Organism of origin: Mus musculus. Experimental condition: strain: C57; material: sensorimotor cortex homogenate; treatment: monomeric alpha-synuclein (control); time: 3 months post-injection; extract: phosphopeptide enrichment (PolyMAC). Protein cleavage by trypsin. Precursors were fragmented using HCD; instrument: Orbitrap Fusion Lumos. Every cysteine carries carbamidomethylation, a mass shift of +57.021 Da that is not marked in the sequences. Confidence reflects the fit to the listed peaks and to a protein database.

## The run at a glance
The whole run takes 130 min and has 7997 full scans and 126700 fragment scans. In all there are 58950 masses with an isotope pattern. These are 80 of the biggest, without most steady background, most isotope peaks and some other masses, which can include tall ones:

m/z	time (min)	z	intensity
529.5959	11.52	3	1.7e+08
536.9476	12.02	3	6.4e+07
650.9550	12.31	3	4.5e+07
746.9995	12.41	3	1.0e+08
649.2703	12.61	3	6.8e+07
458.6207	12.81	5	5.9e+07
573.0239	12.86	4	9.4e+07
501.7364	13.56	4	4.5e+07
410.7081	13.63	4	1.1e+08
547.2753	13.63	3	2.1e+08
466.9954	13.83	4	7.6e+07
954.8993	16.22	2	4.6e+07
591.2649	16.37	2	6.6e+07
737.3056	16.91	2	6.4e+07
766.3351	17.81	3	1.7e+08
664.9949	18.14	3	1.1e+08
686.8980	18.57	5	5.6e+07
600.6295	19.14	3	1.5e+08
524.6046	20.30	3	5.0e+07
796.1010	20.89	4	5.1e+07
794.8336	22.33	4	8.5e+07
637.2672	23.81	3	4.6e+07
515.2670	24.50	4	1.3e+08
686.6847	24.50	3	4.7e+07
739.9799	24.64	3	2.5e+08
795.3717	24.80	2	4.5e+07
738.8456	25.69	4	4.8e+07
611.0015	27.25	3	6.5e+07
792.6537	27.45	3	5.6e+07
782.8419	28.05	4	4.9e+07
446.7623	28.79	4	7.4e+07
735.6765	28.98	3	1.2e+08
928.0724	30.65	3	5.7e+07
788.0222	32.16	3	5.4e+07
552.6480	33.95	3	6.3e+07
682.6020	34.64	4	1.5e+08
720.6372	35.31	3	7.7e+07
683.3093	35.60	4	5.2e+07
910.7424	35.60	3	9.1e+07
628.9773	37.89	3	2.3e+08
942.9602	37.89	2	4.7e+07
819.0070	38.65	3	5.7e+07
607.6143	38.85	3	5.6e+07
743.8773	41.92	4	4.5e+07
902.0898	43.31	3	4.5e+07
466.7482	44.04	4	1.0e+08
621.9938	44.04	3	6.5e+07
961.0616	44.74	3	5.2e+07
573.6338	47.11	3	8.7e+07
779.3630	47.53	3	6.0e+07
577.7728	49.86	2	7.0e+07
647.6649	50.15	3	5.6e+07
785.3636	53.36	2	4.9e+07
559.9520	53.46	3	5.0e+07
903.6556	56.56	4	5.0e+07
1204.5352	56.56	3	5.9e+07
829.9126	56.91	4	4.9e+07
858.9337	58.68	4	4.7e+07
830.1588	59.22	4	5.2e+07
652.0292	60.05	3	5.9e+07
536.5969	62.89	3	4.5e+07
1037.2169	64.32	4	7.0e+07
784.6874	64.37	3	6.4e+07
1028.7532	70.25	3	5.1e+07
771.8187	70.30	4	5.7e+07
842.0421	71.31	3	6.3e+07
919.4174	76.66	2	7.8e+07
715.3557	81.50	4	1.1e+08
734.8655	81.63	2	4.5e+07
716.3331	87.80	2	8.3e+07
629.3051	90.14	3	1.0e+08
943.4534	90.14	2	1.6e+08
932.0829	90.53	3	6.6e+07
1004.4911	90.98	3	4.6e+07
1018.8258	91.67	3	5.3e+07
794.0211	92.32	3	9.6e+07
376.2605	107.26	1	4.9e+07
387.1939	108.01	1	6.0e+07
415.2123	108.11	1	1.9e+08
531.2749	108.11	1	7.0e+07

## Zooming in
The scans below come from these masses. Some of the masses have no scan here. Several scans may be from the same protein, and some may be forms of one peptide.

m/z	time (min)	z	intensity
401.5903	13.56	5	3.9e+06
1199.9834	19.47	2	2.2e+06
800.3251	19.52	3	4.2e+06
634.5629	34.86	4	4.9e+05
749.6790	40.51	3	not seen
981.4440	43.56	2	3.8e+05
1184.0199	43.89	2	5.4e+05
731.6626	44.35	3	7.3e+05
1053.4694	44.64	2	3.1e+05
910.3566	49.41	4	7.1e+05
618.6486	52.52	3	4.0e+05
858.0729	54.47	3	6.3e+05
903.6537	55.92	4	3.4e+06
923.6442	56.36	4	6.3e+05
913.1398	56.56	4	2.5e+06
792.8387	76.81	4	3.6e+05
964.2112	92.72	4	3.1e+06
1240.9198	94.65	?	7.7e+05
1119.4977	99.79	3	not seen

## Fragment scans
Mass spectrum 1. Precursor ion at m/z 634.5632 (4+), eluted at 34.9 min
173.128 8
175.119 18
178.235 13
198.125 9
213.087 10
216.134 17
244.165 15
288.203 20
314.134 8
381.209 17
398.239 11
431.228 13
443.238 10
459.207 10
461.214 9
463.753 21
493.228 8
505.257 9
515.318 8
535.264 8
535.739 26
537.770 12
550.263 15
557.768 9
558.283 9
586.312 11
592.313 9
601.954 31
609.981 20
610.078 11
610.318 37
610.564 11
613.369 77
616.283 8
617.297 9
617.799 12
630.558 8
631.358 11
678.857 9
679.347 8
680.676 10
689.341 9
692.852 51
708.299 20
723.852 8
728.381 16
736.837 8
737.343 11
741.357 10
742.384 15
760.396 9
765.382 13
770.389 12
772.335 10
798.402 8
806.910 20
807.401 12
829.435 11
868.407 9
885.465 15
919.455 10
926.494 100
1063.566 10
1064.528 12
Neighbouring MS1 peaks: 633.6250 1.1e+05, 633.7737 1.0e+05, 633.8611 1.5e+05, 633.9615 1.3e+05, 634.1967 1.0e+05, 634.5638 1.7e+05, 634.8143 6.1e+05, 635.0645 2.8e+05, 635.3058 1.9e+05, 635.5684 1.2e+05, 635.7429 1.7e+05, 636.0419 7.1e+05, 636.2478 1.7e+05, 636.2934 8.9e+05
Peptide call: KSS[Phospho]LPN[Deamidated]SKEVPSHHPTDPVELR (high)
From: Receptor-type tyrosine-protein phosphatase delta (Ptprd, Q64487)
Ion assignments:
173.128 8 ?
175.119 18 y1+
178.235 13 ?
198.125 9 b2-H2O+
213.087 10 internal-PN[Deamidated]
216.134 17 b2+
244.165 15 ?
288.203 20 y2+
314.134 8 internal-PTD
381.209 17 ?
398.239 11 b4-H3PO4+
431.228 13 ?
443.238 10 ?
459.207 10 internal-PSHH
461.214 9 ?
463.753 21 y8++
493.228 8 ?
505.257 9 ?
515.318 8 ?
535.264 8 ?
535.739 26 ?
537.770 12 ?
550.263 15 ?
557.768 9 ?
558.283 9 ?
586.312 11 ?
592.313 9 ?
601.954 31 ?
609.981 20 y16+++
610.078 11 precursor-H3PO4++++
610.318 37 b6-H3PO4+
610.564 11 ?
613.369 77 y5+
616.283 8 b11-NH3++
617.297 9 ?
617.799 12 ?
630.558 8 ?
631.358 11 ?
678.857 9 ?
679.347 8 ?
680.676 10 y18+++
689.341 9 ?
692.852 51 y12++
708.299 20 b6+
723.852 8 ?
728.381 16 y6+
736.837 8 b13++
737.343 11 b13++ iso1
741.357 10 ?
742.384 15 y13++
760.396 9 ?
765.382 13 ?
770.389 12 ?
772.335 10 ?
798.402 8 y14-NH3++
806.910 20 y14++
807.401 12 ?
829.435 11 y7+
868.407 9 ?
885.465 15 ?
919.455 10 ?
926.494 100 y8+
1063.566 10 y9+
1064.528 12 ?

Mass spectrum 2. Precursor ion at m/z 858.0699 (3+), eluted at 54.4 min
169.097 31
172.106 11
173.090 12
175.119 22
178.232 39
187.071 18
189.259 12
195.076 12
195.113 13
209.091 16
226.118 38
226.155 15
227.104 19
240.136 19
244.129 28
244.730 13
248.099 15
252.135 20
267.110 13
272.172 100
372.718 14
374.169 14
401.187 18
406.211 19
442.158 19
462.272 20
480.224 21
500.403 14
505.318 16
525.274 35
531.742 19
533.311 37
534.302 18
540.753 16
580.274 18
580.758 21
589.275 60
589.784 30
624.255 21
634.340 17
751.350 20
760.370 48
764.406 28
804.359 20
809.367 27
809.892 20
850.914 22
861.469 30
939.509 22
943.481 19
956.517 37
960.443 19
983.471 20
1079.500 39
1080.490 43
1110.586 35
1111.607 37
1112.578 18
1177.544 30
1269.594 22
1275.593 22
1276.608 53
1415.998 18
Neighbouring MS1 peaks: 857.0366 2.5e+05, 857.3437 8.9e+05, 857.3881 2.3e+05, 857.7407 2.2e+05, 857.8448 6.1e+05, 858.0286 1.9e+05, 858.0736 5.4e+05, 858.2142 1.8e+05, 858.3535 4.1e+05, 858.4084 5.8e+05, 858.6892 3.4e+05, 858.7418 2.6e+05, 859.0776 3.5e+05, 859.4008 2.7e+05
Peptide call: unassigned

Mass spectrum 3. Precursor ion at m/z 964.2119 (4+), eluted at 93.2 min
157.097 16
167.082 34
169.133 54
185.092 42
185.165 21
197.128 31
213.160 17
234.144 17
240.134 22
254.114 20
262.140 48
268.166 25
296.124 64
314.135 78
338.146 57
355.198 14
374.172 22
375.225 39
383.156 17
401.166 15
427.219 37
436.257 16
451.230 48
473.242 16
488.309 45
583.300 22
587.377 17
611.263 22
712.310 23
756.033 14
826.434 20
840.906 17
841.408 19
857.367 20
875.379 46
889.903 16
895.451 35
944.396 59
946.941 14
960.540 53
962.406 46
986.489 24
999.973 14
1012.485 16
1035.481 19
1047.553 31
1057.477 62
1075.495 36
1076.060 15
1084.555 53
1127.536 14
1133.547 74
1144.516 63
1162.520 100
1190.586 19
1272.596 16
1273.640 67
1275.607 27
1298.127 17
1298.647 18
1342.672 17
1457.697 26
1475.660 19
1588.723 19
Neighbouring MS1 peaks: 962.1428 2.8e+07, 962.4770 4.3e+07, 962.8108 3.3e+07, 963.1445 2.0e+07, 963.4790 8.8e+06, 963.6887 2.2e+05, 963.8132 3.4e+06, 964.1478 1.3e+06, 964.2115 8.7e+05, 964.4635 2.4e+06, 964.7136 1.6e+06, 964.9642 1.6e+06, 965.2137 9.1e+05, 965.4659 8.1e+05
Peptide call: AEHICTYSLSPSELPVASVEKDSPES[Phospho]PFEVIIDK (moderate) / AEHICTYSLSPSELPVASVEKDS[Phospho]PESPFEVIIDK (very low)
Too few site-determining ions to place the modification firmly.
From: Reticulon-3 (Rtn3, Q9ES97)
Ion assignments (best match):
157.097 16 internal-SP-CO
167.082 34 internal-SP-H2O
169.133 54 internal-PV-CO
185.092 42 internal-SP
185.165 21 internal-VI-CO
197.128 31 internal-PV
213.160 17 internal-VI
234.144 17 ?
240.134 22 ?
254.114 20 ?
262.140 48 y2+
268.166 25 internal-PVA
296.124 64 internal-PSE-H2O
314.135 78 internal-PSE
338.146 57 b3+
355.198 14 internal-PVAS
374.172 22 internal-PFE
375.225 39 y3+
383.156 17 ?
401.166 15 internal-SPSE
427.219 37 internal-PSEL
436.257 16 ?
451.230 48 b4+
473.242 16 internal-PFEV
488.309 45 y4+
583.300 22 ?
587.377 17 y5+
611.263 22 b5+
712.310 23 b6+
756.033 14 y20+++
826.434 20 ?
840.906 17 ?
841.408 19 ?
857.367 20 b7-H2O+
875.379 46 b7+
889.903 16 ?
895.451 35 ?
944.396 59 b8-H2O+
946.941 14 ?
960.540 53 y8+
962.406 46 b8+
986.489 24 y18-H3PO4++
999.973 14 y17++
1012.485 16 b19-H2O++
1035.481 19 y18++
1047.553 31 ?
1057.477 62 b9-H2O+
1075.495 36 b9+
1076.060 15 ?
1084.555 53 y20-H3PO4++
1127.536 14 y9+
1133.547 74 y20++
1144.516 63 b10-H2O+
1162.520 100 b10+
1190.586 19 ?
1272.596 16 ?
1273.640 67 ?
1275.607 27 ?
1298.127 17 y23++
1298.647 18 ?
1342.672 17 ?
1457.697 26 ?
1475.660 19 b13+
1588.723 19 b14+

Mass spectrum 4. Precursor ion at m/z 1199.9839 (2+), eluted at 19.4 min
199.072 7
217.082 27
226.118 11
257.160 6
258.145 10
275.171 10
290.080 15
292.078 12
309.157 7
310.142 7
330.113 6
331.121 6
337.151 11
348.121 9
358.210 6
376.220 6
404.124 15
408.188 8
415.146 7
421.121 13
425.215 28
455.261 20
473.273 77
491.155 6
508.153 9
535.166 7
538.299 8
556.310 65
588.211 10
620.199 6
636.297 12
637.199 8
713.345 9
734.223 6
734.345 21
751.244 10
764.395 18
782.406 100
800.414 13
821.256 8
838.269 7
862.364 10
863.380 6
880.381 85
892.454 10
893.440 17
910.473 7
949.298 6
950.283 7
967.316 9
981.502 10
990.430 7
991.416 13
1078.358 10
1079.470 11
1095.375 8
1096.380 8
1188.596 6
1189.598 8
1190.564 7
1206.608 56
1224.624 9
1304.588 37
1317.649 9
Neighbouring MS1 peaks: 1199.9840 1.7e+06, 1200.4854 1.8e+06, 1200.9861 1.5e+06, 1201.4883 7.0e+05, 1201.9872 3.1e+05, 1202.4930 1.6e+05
Peptide call: SEMCENSEQPQAQPET[Phospho]PTQK (very high)
From: Reticulon-3 (Rtn3, Q9ES97)
Ion assignments:
199.072 7 b2-H2O+
217.082 27 b2+
226.118 11 internal-QP
257.160 6 y2-H2O+
258.145 10 y2-NH3+
275.171 10 y2+
290.080 15 internal-CE
292.078 12 internal-MC
309.157 7 ?
310.142 7 ?
330.113 6 b3-H2O+
331.121 6 ?
337.151 11 ?
348.121 9 b3+
358.210 6 y3-H2O+
376.220 6 y3+
404.124 15 internal-CEN
408.188 8 ?
415.146 7 ?
421.121 13 internal-EMC
425.215 28 internal-QPQA
455.261 20 y4-H2O+
473.273 77 y4+
491.155 6 internal-CENS
508.153 9 b4+
535.166 7 internal-MCEN
538.299 8 ?
556.310 65 y5-H3PO4+
588.211 10 ?
620.199 6 ?
636.297 12 ?
637.199 8 b5+
713.345 9 ?
734.223 6 b6-NH3+
734.345 21 ?
751.244 10 b6+
764.395 18 ?
782.406 100 y7-H3PO4+
800.414 13 ?
821.256 8 b7-NH3+
838.269 7 b7+
862.364 10 y7-H2O+
863.380 6 ?
880.381 85 y7+
892.454 10 ?
893.440 17 ?
910.473 7 y8-H3PO4+
949.298 6 b8-H2O+
950.283 7 b8-NH3+
967.316 9 b8+
981.502 10 y9-H3PO4+
990.430 7 y8-H2O+
991.416 13 y8-NH3+
1078.358 10 b9-NH3+
1079.470 11 y9+
1095.375 8 b9+
1096.380 8 b9+ iso1
1188.596 6 ?
1189.598 8 ?
1190.564 7 ?
1206.608 56 y11-H3PO4+
1224.624 9 ?
1304.588 37 y11+
1317.649 9 ?

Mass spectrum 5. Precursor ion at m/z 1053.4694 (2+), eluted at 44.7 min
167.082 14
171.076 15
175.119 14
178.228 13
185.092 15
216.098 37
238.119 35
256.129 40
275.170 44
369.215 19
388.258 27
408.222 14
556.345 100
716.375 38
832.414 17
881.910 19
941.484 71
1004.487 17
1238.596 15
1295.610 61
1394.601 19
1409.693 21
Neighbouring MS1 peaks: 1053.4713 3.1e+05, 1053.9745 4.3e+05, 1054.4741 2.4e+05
Peptide call: SGAEPSALGGGGGS[Phospho]PGACPALGAK (high)
From: Reticulon-3 (Rtn3, Q9ES97)
Ion assignments:
167.082 14 internal-PS-H2O
171.076 15 ?
175.119 14 ?
178.228 13 ?
185.092 15 internal-PS
216.098 37 b3+
238.119 35 internal-PSA-H2O
256.129 40 internal-PSA
275.170 44 y3+
369.215 19 internal-PSAL
388.258 27 y4+
408.222 14 ?
556.345 100 y6+
716.375 38 y7+
832.414 17 y20-H3PO4++
881.910 19 ?
941.484 71 y10+
1004.487 17 precursor-H3PO4++
1238.596 15 y15-H3PO4+
1295.610 61 y16-H3PO4+
1394.601 19 ?
1409.693 21 ?

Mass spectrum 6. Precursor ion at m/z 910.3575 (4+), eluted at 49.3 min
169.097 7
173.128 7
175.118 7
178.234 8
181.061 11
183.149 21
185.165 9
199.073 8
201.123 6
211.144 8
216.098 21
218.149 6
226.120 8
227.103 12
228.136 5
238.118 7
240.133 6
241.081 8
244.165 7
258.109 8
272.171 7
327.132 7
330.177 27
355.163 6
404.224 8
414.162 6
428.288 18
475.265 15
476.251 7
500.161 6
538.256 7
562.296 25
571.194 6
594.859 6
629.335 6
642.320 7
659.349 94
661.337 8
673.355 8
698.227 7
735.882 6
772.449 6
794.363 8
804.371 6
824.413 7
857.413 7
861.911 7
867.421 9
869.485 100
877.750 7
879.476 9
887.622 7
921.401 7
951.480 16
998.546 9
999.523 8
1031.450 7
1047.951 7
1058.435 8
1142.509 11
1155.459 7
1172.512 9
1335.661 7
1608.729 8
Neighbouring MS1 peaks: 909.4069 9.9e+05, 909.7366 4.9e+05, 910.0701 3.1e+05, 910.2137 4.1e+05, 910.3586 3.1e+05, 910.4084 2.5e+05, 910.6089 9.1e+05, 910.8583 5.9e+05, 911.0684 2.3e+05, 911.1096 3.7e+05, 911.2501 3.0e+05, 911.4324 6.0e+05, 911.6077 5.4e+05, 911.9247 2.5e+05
Peptide call: SQSELDDQHDYDS[Phospho]VAS[Phospho]DEDTDQEPLPSAGATR (very low) / SQSELDDQHDYDS[Phospho]VASDEDT[Phospho]DQEPLPSAGATR (very low) / SQSELDDQHDY[Phospho]DSVAS[Phospho]DEDTDQEPLPSAGATR (very low) / SQSELDDQHDY[Phospho]DS[Phospho]VASDEDTDQEPLPSAGATR (very low)
Too few site-determining ions to place the modification firmly.
From: ARF GTPase-activating protein GIT1 (Git1, Q68FF6), if the peptide is right
Ion assignments (best match):
169.097 7 ?
173.128 7 ?
175.118 7 y1+
178.234 8 ?
181.061 11 ?
183.149 21 internal-PL-CO
185.165 9 ?
199.073 8 b2-NH3+
201.123 6 ?
211.144 8 internal-PL
216.098 21 b2+
218.149 6 ?
226.120 8 ?
227.103 12 internal-EP
228.136 5 ?
238.118 7 ?
240.133 6 ?
241.081 8 ?
244.165 7 ?
258.109 8 internal-QE
272.171 7 ?
327.132 7 ?
330.177 27 y7++
355.163 6 internal-QEP
404.224 8 y4+
414.162 6 b4-H2O+
428.288 18 ?
475.265 15 y5+
476.251 7 ?
500.161 6 ?
538.256 7 ?
562.296 25 y6+
571.194 6 ?
594.859 6 ?
629.335 6 ?
642.320 7 y7-NH3+
659.349 94 y7+
661.337 8 ?
673.355 8 ?
698.227 7 ?
735.882 6 ?
772.449 6 ?
794.363 8 ?
804.371 6 ?
824.413 7 ?
857.413 7 ?
861.911 7 ?
867.421 9 ?
869.485 100 y9+
877.750 7 ?
879.476 9 ?
887.622 7 ?
921.401 7 ?
951.480 16 ?
998.546 9 ?
999.523 8 ?
1031.450 7 ?
1047.951 7 ?
1058.435 8 ?
1142.509 11 ?
1155.459 7 b10+
1172.512 9 ?
1335.661 7 ?
1608.729 8 ?

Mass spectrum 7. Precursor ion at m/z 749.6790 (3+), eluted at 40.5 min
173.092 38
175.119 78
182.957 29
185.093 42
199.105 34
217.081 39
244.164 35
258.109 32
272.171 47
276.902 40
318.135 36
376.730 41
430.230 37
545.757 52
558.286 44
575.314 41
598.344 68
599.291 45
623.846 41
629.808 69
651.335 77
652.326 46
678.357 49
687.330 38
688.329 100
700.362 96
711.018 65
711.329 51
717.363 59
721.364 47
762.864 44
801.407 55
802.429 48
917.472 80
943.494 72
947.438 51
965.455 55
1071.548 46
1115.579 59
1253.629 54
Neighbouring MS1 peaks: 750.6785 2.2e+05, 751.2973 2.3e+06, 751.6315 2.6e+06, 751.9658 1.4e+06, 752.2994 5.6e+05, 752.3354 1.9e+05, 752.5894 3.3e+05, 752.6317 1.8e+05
Peptide call: RQQGKS[Phospho]LSS[Phospho]PTDNLELSAR (low) / RQQGKSLS[Phospho]S[Phospho]PTDNLELSAR (very low) / RQQGKS[Phospho]LS[Phospho]SPTDNLELSAR (very low)
Too few site-determining ions to place the modification firmly.
From: ARF GTPase-activating protein GIT1 (Git1, Q68FF6)
Ion assignments (best match):
173.092 38 ?
175.119 78 y1+
182.957 29 ?
185.093 42 ?
199.105 34 ?
217.081 39 ?
244.164 35 ?
258.109 32 ?
272.171 47 ?
276.902 40 ?
318.135 36 ?
376.730 41 ?
430.230 37 ?
545.757 52 ?
558.286 44 y10++
575.314 41 y5+
598.344 68 b5+
599.291 45 ?
623.846 41 ?
629.808 69 ?
651.335 77 ?
652.326 46 ?
678.357 49 ?
687.330 38 ?
688.329 100 ?
700.362 96 ?
711.018 65 ?
711.329 51 ?
717.363 59 ?
721.364 47 ?
762.864 44 ?
801.407 55 ?
802.429 48 y7+
917.472 80 y8+
943.494 72 ?
947.438 51 b8-H2O+
965.455 55 b8+
1071.548 46 ?
1115.579 59 y10+
1253.629 54 ?

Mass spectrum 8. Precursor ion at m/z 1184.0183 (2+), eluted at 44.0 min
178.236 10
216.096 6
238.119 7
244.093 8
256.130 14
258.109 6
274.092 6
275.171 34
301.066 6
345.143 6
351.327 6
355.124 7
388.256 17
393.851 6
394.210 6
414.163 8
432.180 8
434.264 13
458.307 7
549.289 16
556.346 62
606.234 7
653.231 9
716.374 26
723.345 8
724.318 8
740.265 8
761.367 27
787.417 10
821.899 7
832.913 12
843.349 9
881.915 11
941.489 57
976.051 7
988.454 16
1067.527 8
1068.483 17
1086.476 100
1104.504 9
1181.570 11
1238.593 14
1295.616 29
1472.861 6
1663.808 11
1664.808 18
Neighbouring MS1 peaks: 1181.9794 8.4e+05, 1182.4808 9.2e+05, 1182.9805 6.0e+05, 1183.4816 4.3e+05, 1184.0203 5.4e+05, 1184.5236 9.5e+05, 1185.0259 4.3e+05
Compared with scan 5, the neutral mass is about 261.10 Da heavier. Shared peaks include that scan's y3+, y4+, y6+, y7+ and y10+.
Peptide call: SSSSGAEPSALGGGGGS[Phospho]PGACPALGAK (high)
From: Reticulon-3 (Rtn3, Q9ES97)
Ion assignments:
178.236 10 ?
216.096 6 ?
238.119 7 internal-PSA-H2O
244.093 8 b3-H2O+
256.130 14 internal-PSA
258.109 6 internal-GAE
274.092 6 ?
275.171 34 y3+
301.066 6 ?
345.143 6 internal-SGAE
351.327 6 ?
355.124 7 ?
388.256 17 y4+
393.851 6 ?
394.210 6 ?
414.163 8 ?
432.180 8 ?
434.264 13 ?
458.307 7 ?
549.289 16 ?
556.346 62 y6+
606.234 7 b7+
653.231 9 ?
716.374 26 y7+
723.345 8 ?
724.318 8 ?
740.265 8 ?
761.367 27 ?
787.417 10 y8+
821.899 7 ?
832.913 12 ?
843.349 9 b10-H2O+
881.915 11 ?
941.489 57 y10+
976.051 7 ?
988.454 16 ?
1067.527 8 y12-H3PO4+
1068.483 17 ?
1086.476 100 ?
1104.504 9 ?
1181.570 11 y14-H3PO4+
1238.593 14 y15-H3PO4+
1295.616 29 y16-H3PO4+
1472.861 6 ?
1663.808 11 ?
1664.808 18 ?

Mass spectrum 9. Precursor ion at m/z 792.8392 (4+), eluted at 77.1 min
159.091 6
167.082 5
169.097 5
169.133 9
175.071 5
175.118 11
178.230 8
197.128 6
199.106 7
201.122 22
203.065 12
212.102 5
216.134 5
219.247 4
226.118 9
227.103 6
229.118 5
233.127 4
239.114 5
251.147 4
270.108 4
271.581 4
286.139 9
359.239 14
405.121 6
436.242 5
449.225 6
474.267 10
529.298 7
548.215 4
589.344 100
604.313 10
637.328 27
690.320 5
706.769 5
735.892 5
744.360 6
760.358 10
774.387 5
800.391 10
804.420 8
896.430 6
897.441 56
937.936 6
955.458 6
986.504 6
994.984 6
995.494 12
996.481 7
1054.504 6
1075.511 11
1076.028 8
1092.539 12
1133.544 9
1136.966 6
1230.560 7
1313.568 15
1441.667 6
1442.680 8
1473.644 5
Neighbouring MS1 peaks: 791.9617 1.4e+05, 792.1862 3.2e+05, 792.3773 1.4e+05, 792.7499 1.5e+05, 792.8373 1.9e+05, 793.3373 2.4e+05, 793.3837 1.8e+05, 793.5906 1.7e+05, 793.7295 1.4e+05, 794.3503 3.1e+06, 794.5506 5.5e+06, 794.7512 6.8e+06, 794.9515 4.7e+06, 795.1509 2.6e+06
Peptide call: SDDSKSS[Phospho]S[Phospho]PEPVTHLKWDDPYYDIAR (very low) / SDDSKS[Phospho]SS[Phospho]PEPVTHLKWDDPYYDIAR (very low) / SDDS[Phospho]KSSS[Phospho]PEPVTHLKWDDPYYDIAR (very low) / SDDSKS[Phospho]S[Phospho]SPEPVTHLKWDDPYYDIAR (very low)
Too few site-determining ions to place the modification firmly.
From: Rho GTPase-activating protein 1 (Arhgap1, Q5FWK3), if the peptide is right
Ion assignments (best match):
159.091 6 Imm-W
167.082 5 ?
169.097 5 ?
169.133 9 ?
175.071 5 a2+
175.118 11 y1+
178.230 8 ?
197.128 6 ?
199.106 7 ?
201.122 22 ?
203.065 12 b2+
212.102 5 ?
216.134 5 ?
219.247 4 ?
226.118 9 ?
227.103 6 ?
229.118 5 ?
233.127 4 ?
239.114 5 ?
251.147 4 ?
270.108 4 ?
271.581 4 ?
286.139 9 ?
359.239 14 y3+
405.121 6 b4+
436.242 5 ?
449.225 6 y7++
474.267 10 y4+
529.298 7 ?
548.215 4 ?
589.344 100 ?
604.313 10 ?
637.328 27 y5+
690.320 5 ?
706.769 5 ?
735.892 5 ?
744.360 6 ?
760.358 10 ?
774.387 5 ?
800.391 10 y6+
804.420 8 ?
896.430 6 ?
897.441 56 y7+
937.936 6 ?
955.458 6 ?
986.504 6 ?
994.984 6 y16++
995.494 12 y16++ iso1
996.481 7 ?
1054.504 6 ?
1075.511 11 ?
1076.028 8 ?
1092.539 12 ?
1133.544 9 ?
1136.966 6 ?
1230.560 7 ?
1313.568 15 y10+
1441.667 6 y11+
1442.680 8 y11+ iso1
1473.644 5 ?

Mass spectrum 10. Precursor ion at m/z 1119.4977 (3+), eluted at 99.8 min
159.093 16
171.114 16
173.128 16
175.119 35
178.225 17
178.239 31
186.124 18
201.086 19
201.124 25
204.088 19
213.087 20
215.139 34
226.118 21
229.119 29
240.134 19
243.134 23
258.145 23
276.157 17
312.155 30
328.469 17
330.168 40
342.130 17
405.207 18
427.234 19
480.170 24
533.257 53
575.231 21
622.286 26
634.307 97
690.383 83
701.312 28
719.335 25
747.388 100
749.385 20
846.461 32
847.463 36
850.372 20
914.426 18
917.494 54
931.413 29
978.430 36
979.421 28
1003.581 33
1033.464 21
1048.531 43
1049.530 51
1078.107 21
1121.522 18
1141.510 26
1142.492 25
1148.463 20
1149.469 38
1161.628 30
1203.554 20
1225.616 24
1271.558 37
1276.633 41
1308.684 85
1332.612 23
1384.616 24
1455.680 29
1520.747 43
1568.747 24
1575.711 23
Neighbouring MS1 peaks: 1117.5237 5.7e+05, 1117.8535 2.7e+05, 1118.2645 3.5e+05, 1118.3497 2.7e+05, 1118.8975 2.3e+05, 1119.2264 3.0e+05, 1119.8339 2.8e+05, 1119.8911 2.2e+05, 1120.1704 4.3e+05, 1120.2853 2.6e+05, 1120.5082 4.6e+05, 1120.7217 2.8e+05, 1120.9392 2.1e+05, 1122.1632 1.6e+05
Peptide call: LESLLGKYVEDTDGS[Phospho]S[Phospho]PEDLMAVLTGAEEK (low) / LESLLGKYVEDT[Phospho]DGSS[Phospho]PEDLMAVLTGAEEK (very low) / LESLLGKYVEDT[Phospho]DGS[Phospho]SPEDLMAVLTGAEEK (very low)
Too few site-determining ions to place the modification firmly.
From: Reticulon-3 (Rtn3, Q9ES97)
Ion assignments (best match):
159.093 16 ?
171.114 16 ?
173.128 16 ?
175.119 35 ?
178.225 17 ?
178.239 31 ?
186.124 18 ?
201.086 19 ?
201.124 25 ?
204.088 19 ?
213.087 20 ?
215.139 34 a2+
226.118 21 ?
229.119 29 ?
240.134 19 ?
243.134 23 b2+
258.145 23 y2-H2O+
276.157 17 y2+
312.155 30 b3-H2O+
328.469 17 ?
330.168 40 b3+
342.130 17 internal-PED
405.207 18 ?
427.234 19 ?
480.170 24 ?
533.257 53 y5+
575.231 21 ?
622.286 26 ?
634.307 97 y6+
690.383 83 ?
701.312 28 ?
719.335 25 ?
747.388 100 y7+
749.385 20 ?
846.461 32 y8+
847.463 36 ?
850.372 20 ?
914.426 18 ?
917.494 54 y9+
931.413 29 ?
978.430 36 ?
979.421 28 ?
1003.581 33 b9+
1033.464 21 ?
1048.531 43 y10+
1049.530 51 y10+ iso1
1078.107 21 ?
1121.522 18 ?
1141.510 26 ?
1142.492 25 ?
1148.463 20 ?
1149.469 38 ?
1161.628 30 y11+
1203.554 20 ?
1225.616 24 ?
1271.558 37 ?
1276.633 41 y12+
1308.684 85 ?
1332.612 23 ?
1384.616 24 ?
1455.680 29 ?
1520.747 43 b14+
1568.747 24 ?
1575.711 23 ?

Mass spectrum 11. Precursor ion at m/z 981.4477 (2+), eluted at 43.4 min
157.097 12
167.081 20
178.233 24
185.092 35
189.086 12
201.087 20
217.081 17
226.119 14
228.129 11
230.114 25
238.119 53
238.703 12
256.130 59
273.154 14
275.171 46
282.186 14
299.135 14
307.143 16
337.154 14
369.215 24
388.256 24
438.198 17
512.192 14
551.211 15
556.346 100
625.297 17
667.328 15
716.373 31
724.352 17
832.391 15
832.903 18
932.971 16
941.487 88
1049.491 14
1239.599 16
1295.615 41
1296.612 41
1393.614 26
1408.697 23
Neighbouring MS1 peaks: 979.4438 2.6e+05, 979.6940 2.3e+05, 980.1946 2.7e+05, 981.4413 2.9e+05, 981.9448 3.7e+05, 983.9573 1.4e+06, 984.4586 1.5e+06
Relative to scan 5, the neutral mass is about 144.04 Da lighter. Recurring here: scan 5's y3+, y4+, y6+, y7+ and y10+.
Peptide call: AEPSALGGGGGS[Phospho]PGACPALGAK (high)
From: Reticulon-3 (Rtn3, Q9ES97)
Ion assignments:
157.097 12 internal-PS-CO
167.081 20 internal-PS-H2O
178.233 24 ?
185.092 35 internal-PS
189.086 12 ?
201.087 20 b2+
217.081 17 ?
226.119 14 internal-PGA
228.129 11 ?
230.114 25 ?
238.119 53 internal-PSA-H2O
238.703 12 ?
256.130 59 internal-PSA
273.154 14 ?
275.171 46 y3+
282.186 14 ?
299.135 14 ?
307.143 16 ?
337.154 14 ?
369.215 24 internal-PSAL
388.256 24 y4+
438.198 17 b5-H2O+
512.192 14 ?
551.211 15 ?
556.346 100 y6+
625.297 17 ?
667.328 15 ?
716.373 31 y7+
724.352 17 ?
832.391 15 ?
832.903 18 ?
932.971 16 ?
941.487 88 y10+
1049.491 14 ?
1239.599 16 ?
1295.615 41 y16-H3PO4+
1296.612 41 y16-H3PO4+ iso1
1393.614 26 ?
1408.697 23 y17-H3PO4+

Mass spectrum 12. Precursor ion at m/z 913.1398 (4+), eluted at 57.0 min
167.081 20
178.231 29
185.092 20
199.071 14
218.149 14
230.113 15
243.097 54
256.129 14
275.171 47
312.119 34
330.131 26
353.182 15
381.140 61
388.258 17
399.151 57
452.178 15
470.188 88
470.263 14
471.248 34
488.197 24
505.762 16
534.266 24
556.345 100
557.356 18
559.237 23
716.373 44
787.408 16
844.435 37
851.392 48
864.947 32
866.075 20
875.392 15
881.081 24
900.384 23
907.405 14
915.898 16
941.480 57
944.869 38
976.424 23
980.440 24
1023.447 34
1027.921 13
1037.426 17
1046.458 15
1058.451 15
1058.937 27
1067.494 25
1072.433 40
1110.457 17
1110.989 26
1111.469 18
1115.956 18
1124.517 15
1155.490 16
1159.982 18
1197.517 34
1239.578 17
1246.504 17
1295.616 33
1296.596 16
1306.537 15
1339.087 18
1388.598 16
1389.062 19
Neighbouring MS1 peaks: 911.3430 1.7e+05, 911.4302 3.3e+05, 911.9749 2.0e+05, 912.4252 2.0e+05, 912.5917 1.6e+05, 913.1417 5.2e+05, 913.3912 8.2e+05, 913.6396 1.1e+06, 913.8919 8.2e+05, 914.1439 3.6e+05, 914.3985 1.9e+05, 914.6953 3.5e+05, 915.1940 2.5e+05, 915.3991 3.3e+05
Against scan 8, the neutral mass is about 1282.51 Da heavier. The peaks in common include scan 8's y3+, y4+, y6+, y7+, y8+ and y10+.
Peptide call: AESSAATQS[Phospho]PSVSSSSSGAEPSALGGGGGS[Phospho]PGACPALGAK (low) / AESS[Phospho]AATQSPSVSSSSSGAEPSALGGGGGS[Phospho]PGACPALGAK (very low) / AESSAAT[Phospho]QSPSVSSSSSGAEPSALGGGGGS[Phospho]PGACPALGAK (very low) / AES[Phospho]SAATQSPSVSSSSSGAEPSALGGGGGS[Phospho]PGACPALGAK (very low)
Too few site-determining ions to place the modification firmly.
From: Reticulon-3 (Rtn3, Q9ES97), if the peptide is right
Ion assignments (best match):
167.081 20 ?
178.231 29 ?
185.092 20 ?
199.071 14 ?
218.149 14 y2+
230.113 15 internal-SAA
243.097 54 ?
256.129 14 internal-PSA
275.171 47 y3+
312.119 34 ?
330.131 26 ?
353.182 15 ?
381.140 61 ?
388.258 17 y4+
399.151 57 ?
452.178 15 ?
470.188 88 ?
470.263 14 ?
471.248 34 y10++
488.197 24 ?
505.762 16 y11-H3PO4++
534.266 24 y12-H3PO4++
556.345 100 y6+
557.356 18 ?
559.237 23 ?
716.373 44 y7+
787.408 16 y8+
844.435 37 y9+
851.392 48 ?
864.947 32 ?
866.075 20 ?
875.392 15 ?
881.081 24 ?
900.384 23 ?
907.405 14 ?
915.898 16 ?
941.480 57 y10+
944.869 38 ?
976.424 23 ?
980.440 24 ?
1023.447 34 ?
1027.921 13 ?
1037.426 17 ?
1046.458 15 ?
1058.451 15 ?
1058.937 27 ?
1067.494 25 ?
1072.433 40 ?
1110.457 17 ?
1110.989 26 ?
1111.469 18 ?
1115.956 18 ?
1124.517 15 ?
1155.490 16 ?
1159.982 18 ?
1197.517 34 ?
1239.578 17 ?
1246.504 17 ?
1295.616 33 y16-H3PO4+
1296.596 16 ?
1306.537 15 ?
1339.087 18 ?
1388.598 16 ?
1389.062 19 ?

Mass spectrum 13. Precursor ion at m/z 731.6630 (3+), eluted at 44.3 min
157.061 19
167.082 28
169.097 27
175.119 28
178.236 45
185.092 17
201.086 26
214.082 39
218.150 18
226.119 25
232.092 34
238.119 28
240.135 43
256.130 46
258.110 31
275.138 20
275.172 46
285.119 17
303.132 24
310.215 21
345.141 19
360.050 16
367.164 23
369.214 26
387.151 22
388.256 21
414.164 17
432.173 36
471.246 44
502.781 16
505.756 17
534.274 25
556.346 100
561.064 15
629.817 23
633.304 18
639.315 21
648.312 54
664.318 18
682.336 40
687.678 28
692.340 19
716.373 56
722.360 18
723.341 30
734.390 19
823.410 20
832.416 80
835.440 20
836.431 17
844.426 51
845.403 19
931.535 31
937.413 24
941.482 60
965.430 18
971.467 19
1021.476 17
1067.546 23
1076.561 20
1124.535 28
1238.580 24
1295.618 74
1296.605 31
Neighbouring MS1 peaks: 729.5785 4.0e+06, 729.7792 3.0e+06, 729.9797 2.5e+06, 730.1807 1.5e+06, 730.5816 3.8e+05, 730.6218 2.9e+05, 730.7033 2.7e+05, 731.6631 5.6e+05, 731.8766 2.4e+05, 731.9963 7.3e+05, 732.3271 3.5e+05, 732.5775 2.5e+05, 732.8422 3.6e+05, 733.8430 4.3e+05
Relative to scan 5, the neutral mass is about 87.04 Da heavier. The peaks in common include scan 5's y3+, y4+, y6+, y7+ and y10+. Moved by the same mass: scan 5's b3+ to 303.132 (b4+ here).
Peptide call: SSGAEPSALGGGGGS[Phospho]PGACPALGAK (very high)
From: Reticulon-3 (Rtn3, Q9ES97)
Ion assignments:
157.061 19 b2-H2O+
167.082 28 internal-PS-H2O
169.097 27 internal-PA
175.119 28 ?
178.236 45 ?
185.092 17 internal-PS
201.086 26 internal-AE
214.082 39 b3-H2O+
218.150 18 y2+
226.119 25 internal-PGA
232.092 34 b3+
238.119 28 internal-PSA-H2O
240.135 43 ?
256.130 46 internal-PSA
258.110 31 internal-GAE
275.138 20 ?
275.172 46 y3+
285.119 17 b4-H2O+
303.132 24 b4+
310.215 21 ?
345.141 19 internal-SGAE
360.050 16 ?
367.164 23 ?
369.214 26 internal-PSAL
387.151 22 ?
388.256 21 y4+
414.164 17 b5-H2O+
432.173 36 b5+
471.246 44 y10++
502.781 16 ?
505.756 17 y11-H3PO4++
534.274 25 y12-H3PO4++
556.346 100 y6+
561.064 15 ?
629.817 23 ?
633.304 18 ?
639.315 21 ?
648.312 54 y16-H3PO4++
664.318 18 ?
682.336 40 ?
687.678 28 ?
692.340 19 ?
716.373 56 y7+
722.360 18 ?
723.341 30 ?
734.390 19 ?
823.410 20 ?
832.416 80 y20-H3PO4++
835.440 20 ?
836.431 17 ?
844.426 51 y9+
845.403 19 ?
931.535 31 ?
937.413 24 y21-NH3++
941.482 60 y10+
965.430 18 ?
971.467 19 ?
1021.476 17 ?
1067.546 23 y12-H3PO4+
1076.561 20 ?
1124.535 28 y13-H3PO4+
1238.580 24 y15-H3PO4+
1295.618 74 y16-H3PO4+
1296.605 31 ?

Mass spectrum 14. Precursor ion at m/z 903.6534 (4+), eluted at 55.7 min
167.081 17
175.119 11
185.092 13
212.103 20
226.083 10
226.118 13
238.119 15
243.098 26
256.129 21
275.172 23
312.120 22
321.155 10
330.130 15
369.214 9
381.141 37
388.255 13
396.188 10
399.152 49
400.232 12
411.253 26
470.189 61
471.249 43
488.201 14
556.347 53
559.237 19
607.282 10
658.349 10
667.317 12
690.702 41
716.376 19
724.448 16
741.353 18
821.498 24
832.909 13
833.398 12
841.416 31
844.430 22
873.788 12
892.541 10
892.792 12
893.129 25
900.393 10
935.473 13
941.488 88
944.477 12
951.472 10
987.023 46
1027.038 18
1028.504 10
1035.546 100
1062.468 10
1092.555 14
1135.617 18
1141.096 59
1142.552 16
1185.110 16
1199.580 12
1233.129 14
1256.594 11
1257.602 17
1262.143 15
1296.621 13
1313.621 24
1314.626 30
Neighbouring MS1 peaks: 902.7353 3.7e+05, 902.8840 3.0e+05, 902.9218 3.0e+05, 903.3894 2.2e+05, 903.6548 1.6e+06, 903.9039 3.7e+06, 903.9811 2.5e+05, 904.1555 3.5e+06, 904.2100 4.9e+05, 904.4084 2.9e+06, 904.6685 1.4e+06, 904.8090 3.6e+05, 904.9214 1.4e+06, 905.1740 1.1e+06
Against scan 8, this peptide measures about 1244.56 Da heavier. Recurring here: that scan's y3+, y4+, y6+, y7+ and y10+.
Peptide call: [Acetyl]-AESSAATQS[Phospho]PSVSSSSSGAEPSALGGGGGSPGACPALGAK (moderate)
From: Reticulon-3 (Rtn3, Q9ES97), if the peptide is right
Ion assignments:
167.081 17 internal-PS-H2O
175.119 11 ?
185.092 13 internal-PS
212.103 20 ?
226.083 10 ?
226.118 13 internal-PGA
238.119 15 internal-PSA-H2O
243.098 26 b2+
256.129 21 internal-PSA
275.172 23 y3+
312.120 22 b3-H2O+
321.155 10 ?
330.130 15 b3+
369.214 9 internal-PSAL
381.141 37 ?
388.255 13 y4+
396.188 10 ?
399.152 49 b4-H2O+
400.232 12 ?
411.253 26 ?
470.189 61 b5-H2O+
471.249 43 y10++
488.201 14 b5+
556.347 53 y6+
559.237 19 b6+
607.282 10 ?
658.349 10 ?
667.317 12 ?
690.702 41 ?
716.376 19 y7+
724.448 16 ?
741.353 18 ?
821.498 24 ?
832.909 13 y20-NH3++
833.398 12 ?
841.416 31 y20++
844.430 22 y9+
873.788 12 ?
892.541 10 ?
892.792 12 ?
893.129 25 ?
900.393 10 ?
935.473 13 ?
941.488 88 y10+
944.477 12 ?
951.472 10 ?
987.023 46 ?
1027.038 18 ?
1028.504 10 y11+
1035.546 100 ?
1062.468 10 ?
1092.555 14 ?
1135.617 18 ?
1141.096 59 ?
1142.552 16 y13+
1185.110 16 ?
1199.580 12 y14+
1233.129 14 ?
1256.594 11 y15+
1257.602 17 y15+ iso1
1262.143 15 ?
1296.621 13 y16-NH3+
1313.621 24 y16+
1314.626 30 y16+ iso1

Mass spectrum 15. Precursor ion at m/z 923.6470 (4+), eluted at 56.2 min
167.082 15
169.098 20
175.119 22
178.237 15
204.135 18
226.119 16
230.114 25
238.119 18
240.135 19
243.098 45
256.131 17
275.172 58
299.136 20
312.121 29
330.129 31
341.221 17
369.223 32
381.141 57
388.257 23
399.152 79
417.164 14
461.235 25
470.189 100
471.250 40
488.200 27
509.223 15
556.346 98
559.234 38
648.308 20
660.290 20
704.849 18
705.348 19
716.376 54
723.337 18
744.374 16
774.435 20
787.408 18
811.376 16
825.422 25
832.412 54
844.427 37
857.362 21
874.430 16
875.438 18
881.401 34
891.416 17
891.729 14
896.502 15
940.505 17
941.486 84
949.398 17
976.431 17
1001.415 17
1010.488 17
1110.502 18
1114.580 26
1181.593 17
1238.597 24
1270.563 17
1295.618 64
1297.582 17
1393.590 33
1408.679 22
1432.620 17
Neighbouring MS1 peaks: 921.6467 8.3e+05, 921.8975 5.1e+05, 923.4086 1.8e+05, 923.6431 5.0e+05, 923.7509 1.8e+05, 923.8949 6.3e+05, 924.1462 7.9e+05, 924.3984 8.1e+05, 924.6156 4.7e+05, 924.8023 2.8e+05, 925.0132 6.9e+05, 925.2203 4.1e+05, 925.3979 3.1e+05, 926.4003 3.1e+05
Relative to scan 8, the neutral mass is about 1324.54 Da heavier. The peaks in common include scan 8's y3+, y4+, y6+, y7+, y8+ and y10+.
Peptide call: [Acetyl]-AESSAATQS[Phospho]PSVSSSSSGAEPSALGGGGGS[Phospho]PGACPALGAK (moderate)
From: Reticulon-3 (Rtn3, Q9ES97), if the peptide is right
Ion assignments:
167.082 15 ?
169.098 20 internal-PA
175.119 22 ?
178.237 15 ?
204.135 18 ?
226.119 16 internal-PGA
230.114 25 internal-TQ
238.119 18 internal-PSA-H2O
240.135 19 ?
243.098 45 b2+
256.131 17 internal-PSA
275.172 58 y3+
299.136 20 ?
312.121 29 b3-H2O+
330.129 31 b3+
341.221 17 ?
369.223 32 ?
381.141 57 ?
388.257 23 y4+
399.152 79 b4-H2O+
417.164 14 b4+
461.235 25 ?
470.189 100 b5-H2O+
471.250 40 y10++
488.200 27 b5+
509.223 15 ?
556.346 98 y6+
559.234 38 b6+
648.308 20 y16-H3PO4++
660.290 20 b7+
704.849 18 y17-H3PO4++
705.348 19 y17-H3PO4++ iso1
716.376 54 y7+
723.337 18 ?
744.374 16 ?
774.435 20 ?
787.408 18 y8+
811.376 16 ?
825.422 25 ?
832.412 54 y20-H3PO4++
844.427 37 y9+
857.362 21 b9-H3PO4+
874.430 16 ?
875.438 18 ?
881.401 34 y20++
891.416 17 ?
891.729 14 ?
896.502 15 ?
940.505 17 ?
941.486 84 y10+
949.398 17 ?
976.431 17 ?
1001.415 17 ?
1010.488 17 ?
1110.502 18 ?
1114.580 26 ?
1181.593 17 y14-H3PO4+
1238.597 24 y15-H3PO4+
1270.563 17 ?
1295.618 64 y16-H3PO4+
1297.582 17 ?
1393.590 33 y16+
1408.679 22 y17-H3PO4+
1432.620 17 ?

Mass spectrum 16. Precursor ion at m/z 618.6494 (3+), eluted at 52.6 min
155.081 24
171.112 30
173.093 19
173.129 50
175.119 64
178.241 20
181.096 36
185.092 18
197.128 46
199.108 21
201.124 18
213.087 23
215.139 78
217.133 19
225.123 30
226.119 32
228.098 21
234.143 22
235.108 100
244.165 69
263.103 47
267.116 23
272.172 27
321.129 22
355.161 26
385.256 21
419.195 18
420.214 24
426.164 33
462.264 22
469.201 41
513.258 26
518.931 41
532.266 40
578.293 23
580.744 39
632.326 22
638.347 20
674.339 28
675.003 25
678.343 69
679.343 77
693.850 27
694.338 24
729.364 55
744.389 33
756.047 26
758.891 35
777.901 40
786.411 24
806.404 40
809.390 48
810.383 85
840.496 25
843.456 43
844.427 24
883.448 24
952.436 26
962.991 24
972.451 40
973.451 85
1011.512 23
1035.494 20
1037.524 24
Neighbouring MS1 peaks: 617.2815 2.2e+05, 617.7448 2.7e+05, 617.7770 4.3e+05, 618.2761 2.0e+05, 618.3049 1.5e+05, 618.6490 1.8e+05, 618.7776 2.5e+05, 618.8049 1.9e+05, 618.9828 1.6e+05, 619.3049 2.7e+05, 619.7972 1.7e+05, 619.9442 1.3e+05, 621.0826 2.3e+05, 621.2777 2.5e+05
Peptide call: EIGPAEEWVVKDQEPK (high)
From: Reticulon-3 (Rtn3, Q9ES97)
Ion assignments:
155.081 24 ?
171.112 30 ?
173.093 19 ?
173.129 50 ?
175.119 64 ?
178.241 20 ?
181.096 36 ?
185.092 18 ?
197.128 46 ?
199.108 21 ?
201.124 18 ?
213.087 23 ?
215.139 78 a2+
217.133 19 ?
225.123 30 b2-H2O+
226.119 32 ?
228.098 21 ?
234.143 22 ?
235.108 100 ?
244.165 69 y2+
263.103 47 ?
267.116 23 ?
272.172 27 ?
321.129 22 ?
355.161 26 ?
385.256 21 ?
419.195 18 ?
420.214 24 ?
426.164 33 ?
462.264 22 ?
469.201 41 ?
513.258 26 ?
518.931 41 y13+++
532.266 40 ?
578.293 23 ?
580.744 39 ?
632.326 22 ?
638.347 20 ?
674.339 28 ?
675.003 25 ?
678.343 69 ?
679.343 77 ?
693.850 27 y11++
694.338 24 ?
729.364 55 y12++
744.389 33 y6+
756.047 26 ?
758.891 35 ?
777.901 40 ?
786.411 24 ?
806.404 40 y14++
809.390 48 ?
810.383 85 ?
840.496 25 ?
843.456 43 y7+
844.427 24 ?
883.448 24 ?
952.436 26 ?
962.991 24 ?
972.451 40 ?
973.451 85 ?
1011.512 23 ?
1035.494 20 ?
1037.524 24 ?
Looks chimeric with: DFYMTDSISR (2+), giving y1+ 175.119, b2+ 263.103, b3+ 426.164, y4+ 462.264, y6+ 678.343, y8+ 972.451

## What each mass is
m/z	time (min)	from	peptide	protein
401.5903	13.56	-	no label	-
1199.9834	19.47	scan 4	SEMCENSEQPQAQPET[Phospho]PTQK	Rtn3
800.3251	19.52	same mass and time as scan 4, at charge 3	SEMCENSEQPQAQPET[Phospho]PTQK	Rtn3
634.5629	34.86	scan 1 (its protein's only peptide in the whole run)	KSS[Phospho]LPN[Deamidated]SKEVPSHHPTDPVELR	Ptprd (rests on one peptide)
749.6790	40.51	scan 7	RQQGKS[Phospho]LSS[Phospho]PTDNLELSAR (site uncertain)	Git1
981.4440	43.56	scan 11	AEPSALGGGGGS[Phospho]PGACPALGAK	Rtn3
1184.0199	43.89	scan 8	SSSSGAEPSALGGGGGS[Phospho]PGACPALGAK	Rtn3
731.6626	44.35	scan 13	SSGAEPSALGGGGGS[Phospho]PGACPALGAK	Rtn3
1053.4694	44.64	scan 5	SGAEPSALGGGGGS[Phospho]PGACPALGAK	Rtn3
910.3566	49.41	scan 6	SQSELDDQHDYDS[Phospho]VAS[Phospho]DEDTDQEPLPSAGATR (only a guess)	Git1, if the peptide is right
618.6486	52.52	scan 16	EIGPAEEWVVKDQEPK	Rtn3
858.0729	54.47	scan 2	no label	-
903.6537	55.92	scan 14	[Acetyl]-AESSAATQS[Phospho]PSVSSSSSGAEPSALGGGGGSPGACPALGAK (uncertain)	Rtn3, if the peptide is right
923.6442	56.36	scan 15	[Acetyl]-AESSAATQS[Phospho]PSVSSSSSGAEPSALGGGGGS[Phospho]PGACPALGAK (uncertain)	Rtn3, if the peptide is right
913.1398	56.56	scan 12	AESSAATQS[Phospho]PSVSSSSSGAEPSALGGGGGS[Phospho]PGACPALGAK (uncertain)	Rtn3, if the peptide is right
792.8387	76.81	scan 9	SDDSKSS[Phospho]S[Phospho]PEPVTHLKWDDPYYDIAR (only a guess)	Arhgap1, if the peptide is right
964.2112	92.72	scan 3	AEHICTYSLSPSELPVASVEKDSPES[Phospho]PFEVIIDK (site uncertain)	Rtn3
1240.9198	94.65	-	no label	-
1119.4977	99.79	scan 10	LESLLGKYVEDTDGS[Phospho]S[Phospho]PEDLMAVLTGAEEK (site uncertain)	Rtn3

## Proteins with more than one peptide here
- Scans 3, 4, 5, 8, 10, 11, 13 and 16: 8 peptides of Reticulon-3 (Rtn3, Q9ES97). These scans cover residues 15-41, 172-187, 208-241, 509-528 and 582-611 of its 964 residues. Scans 12, 14 and 15 may belong here too.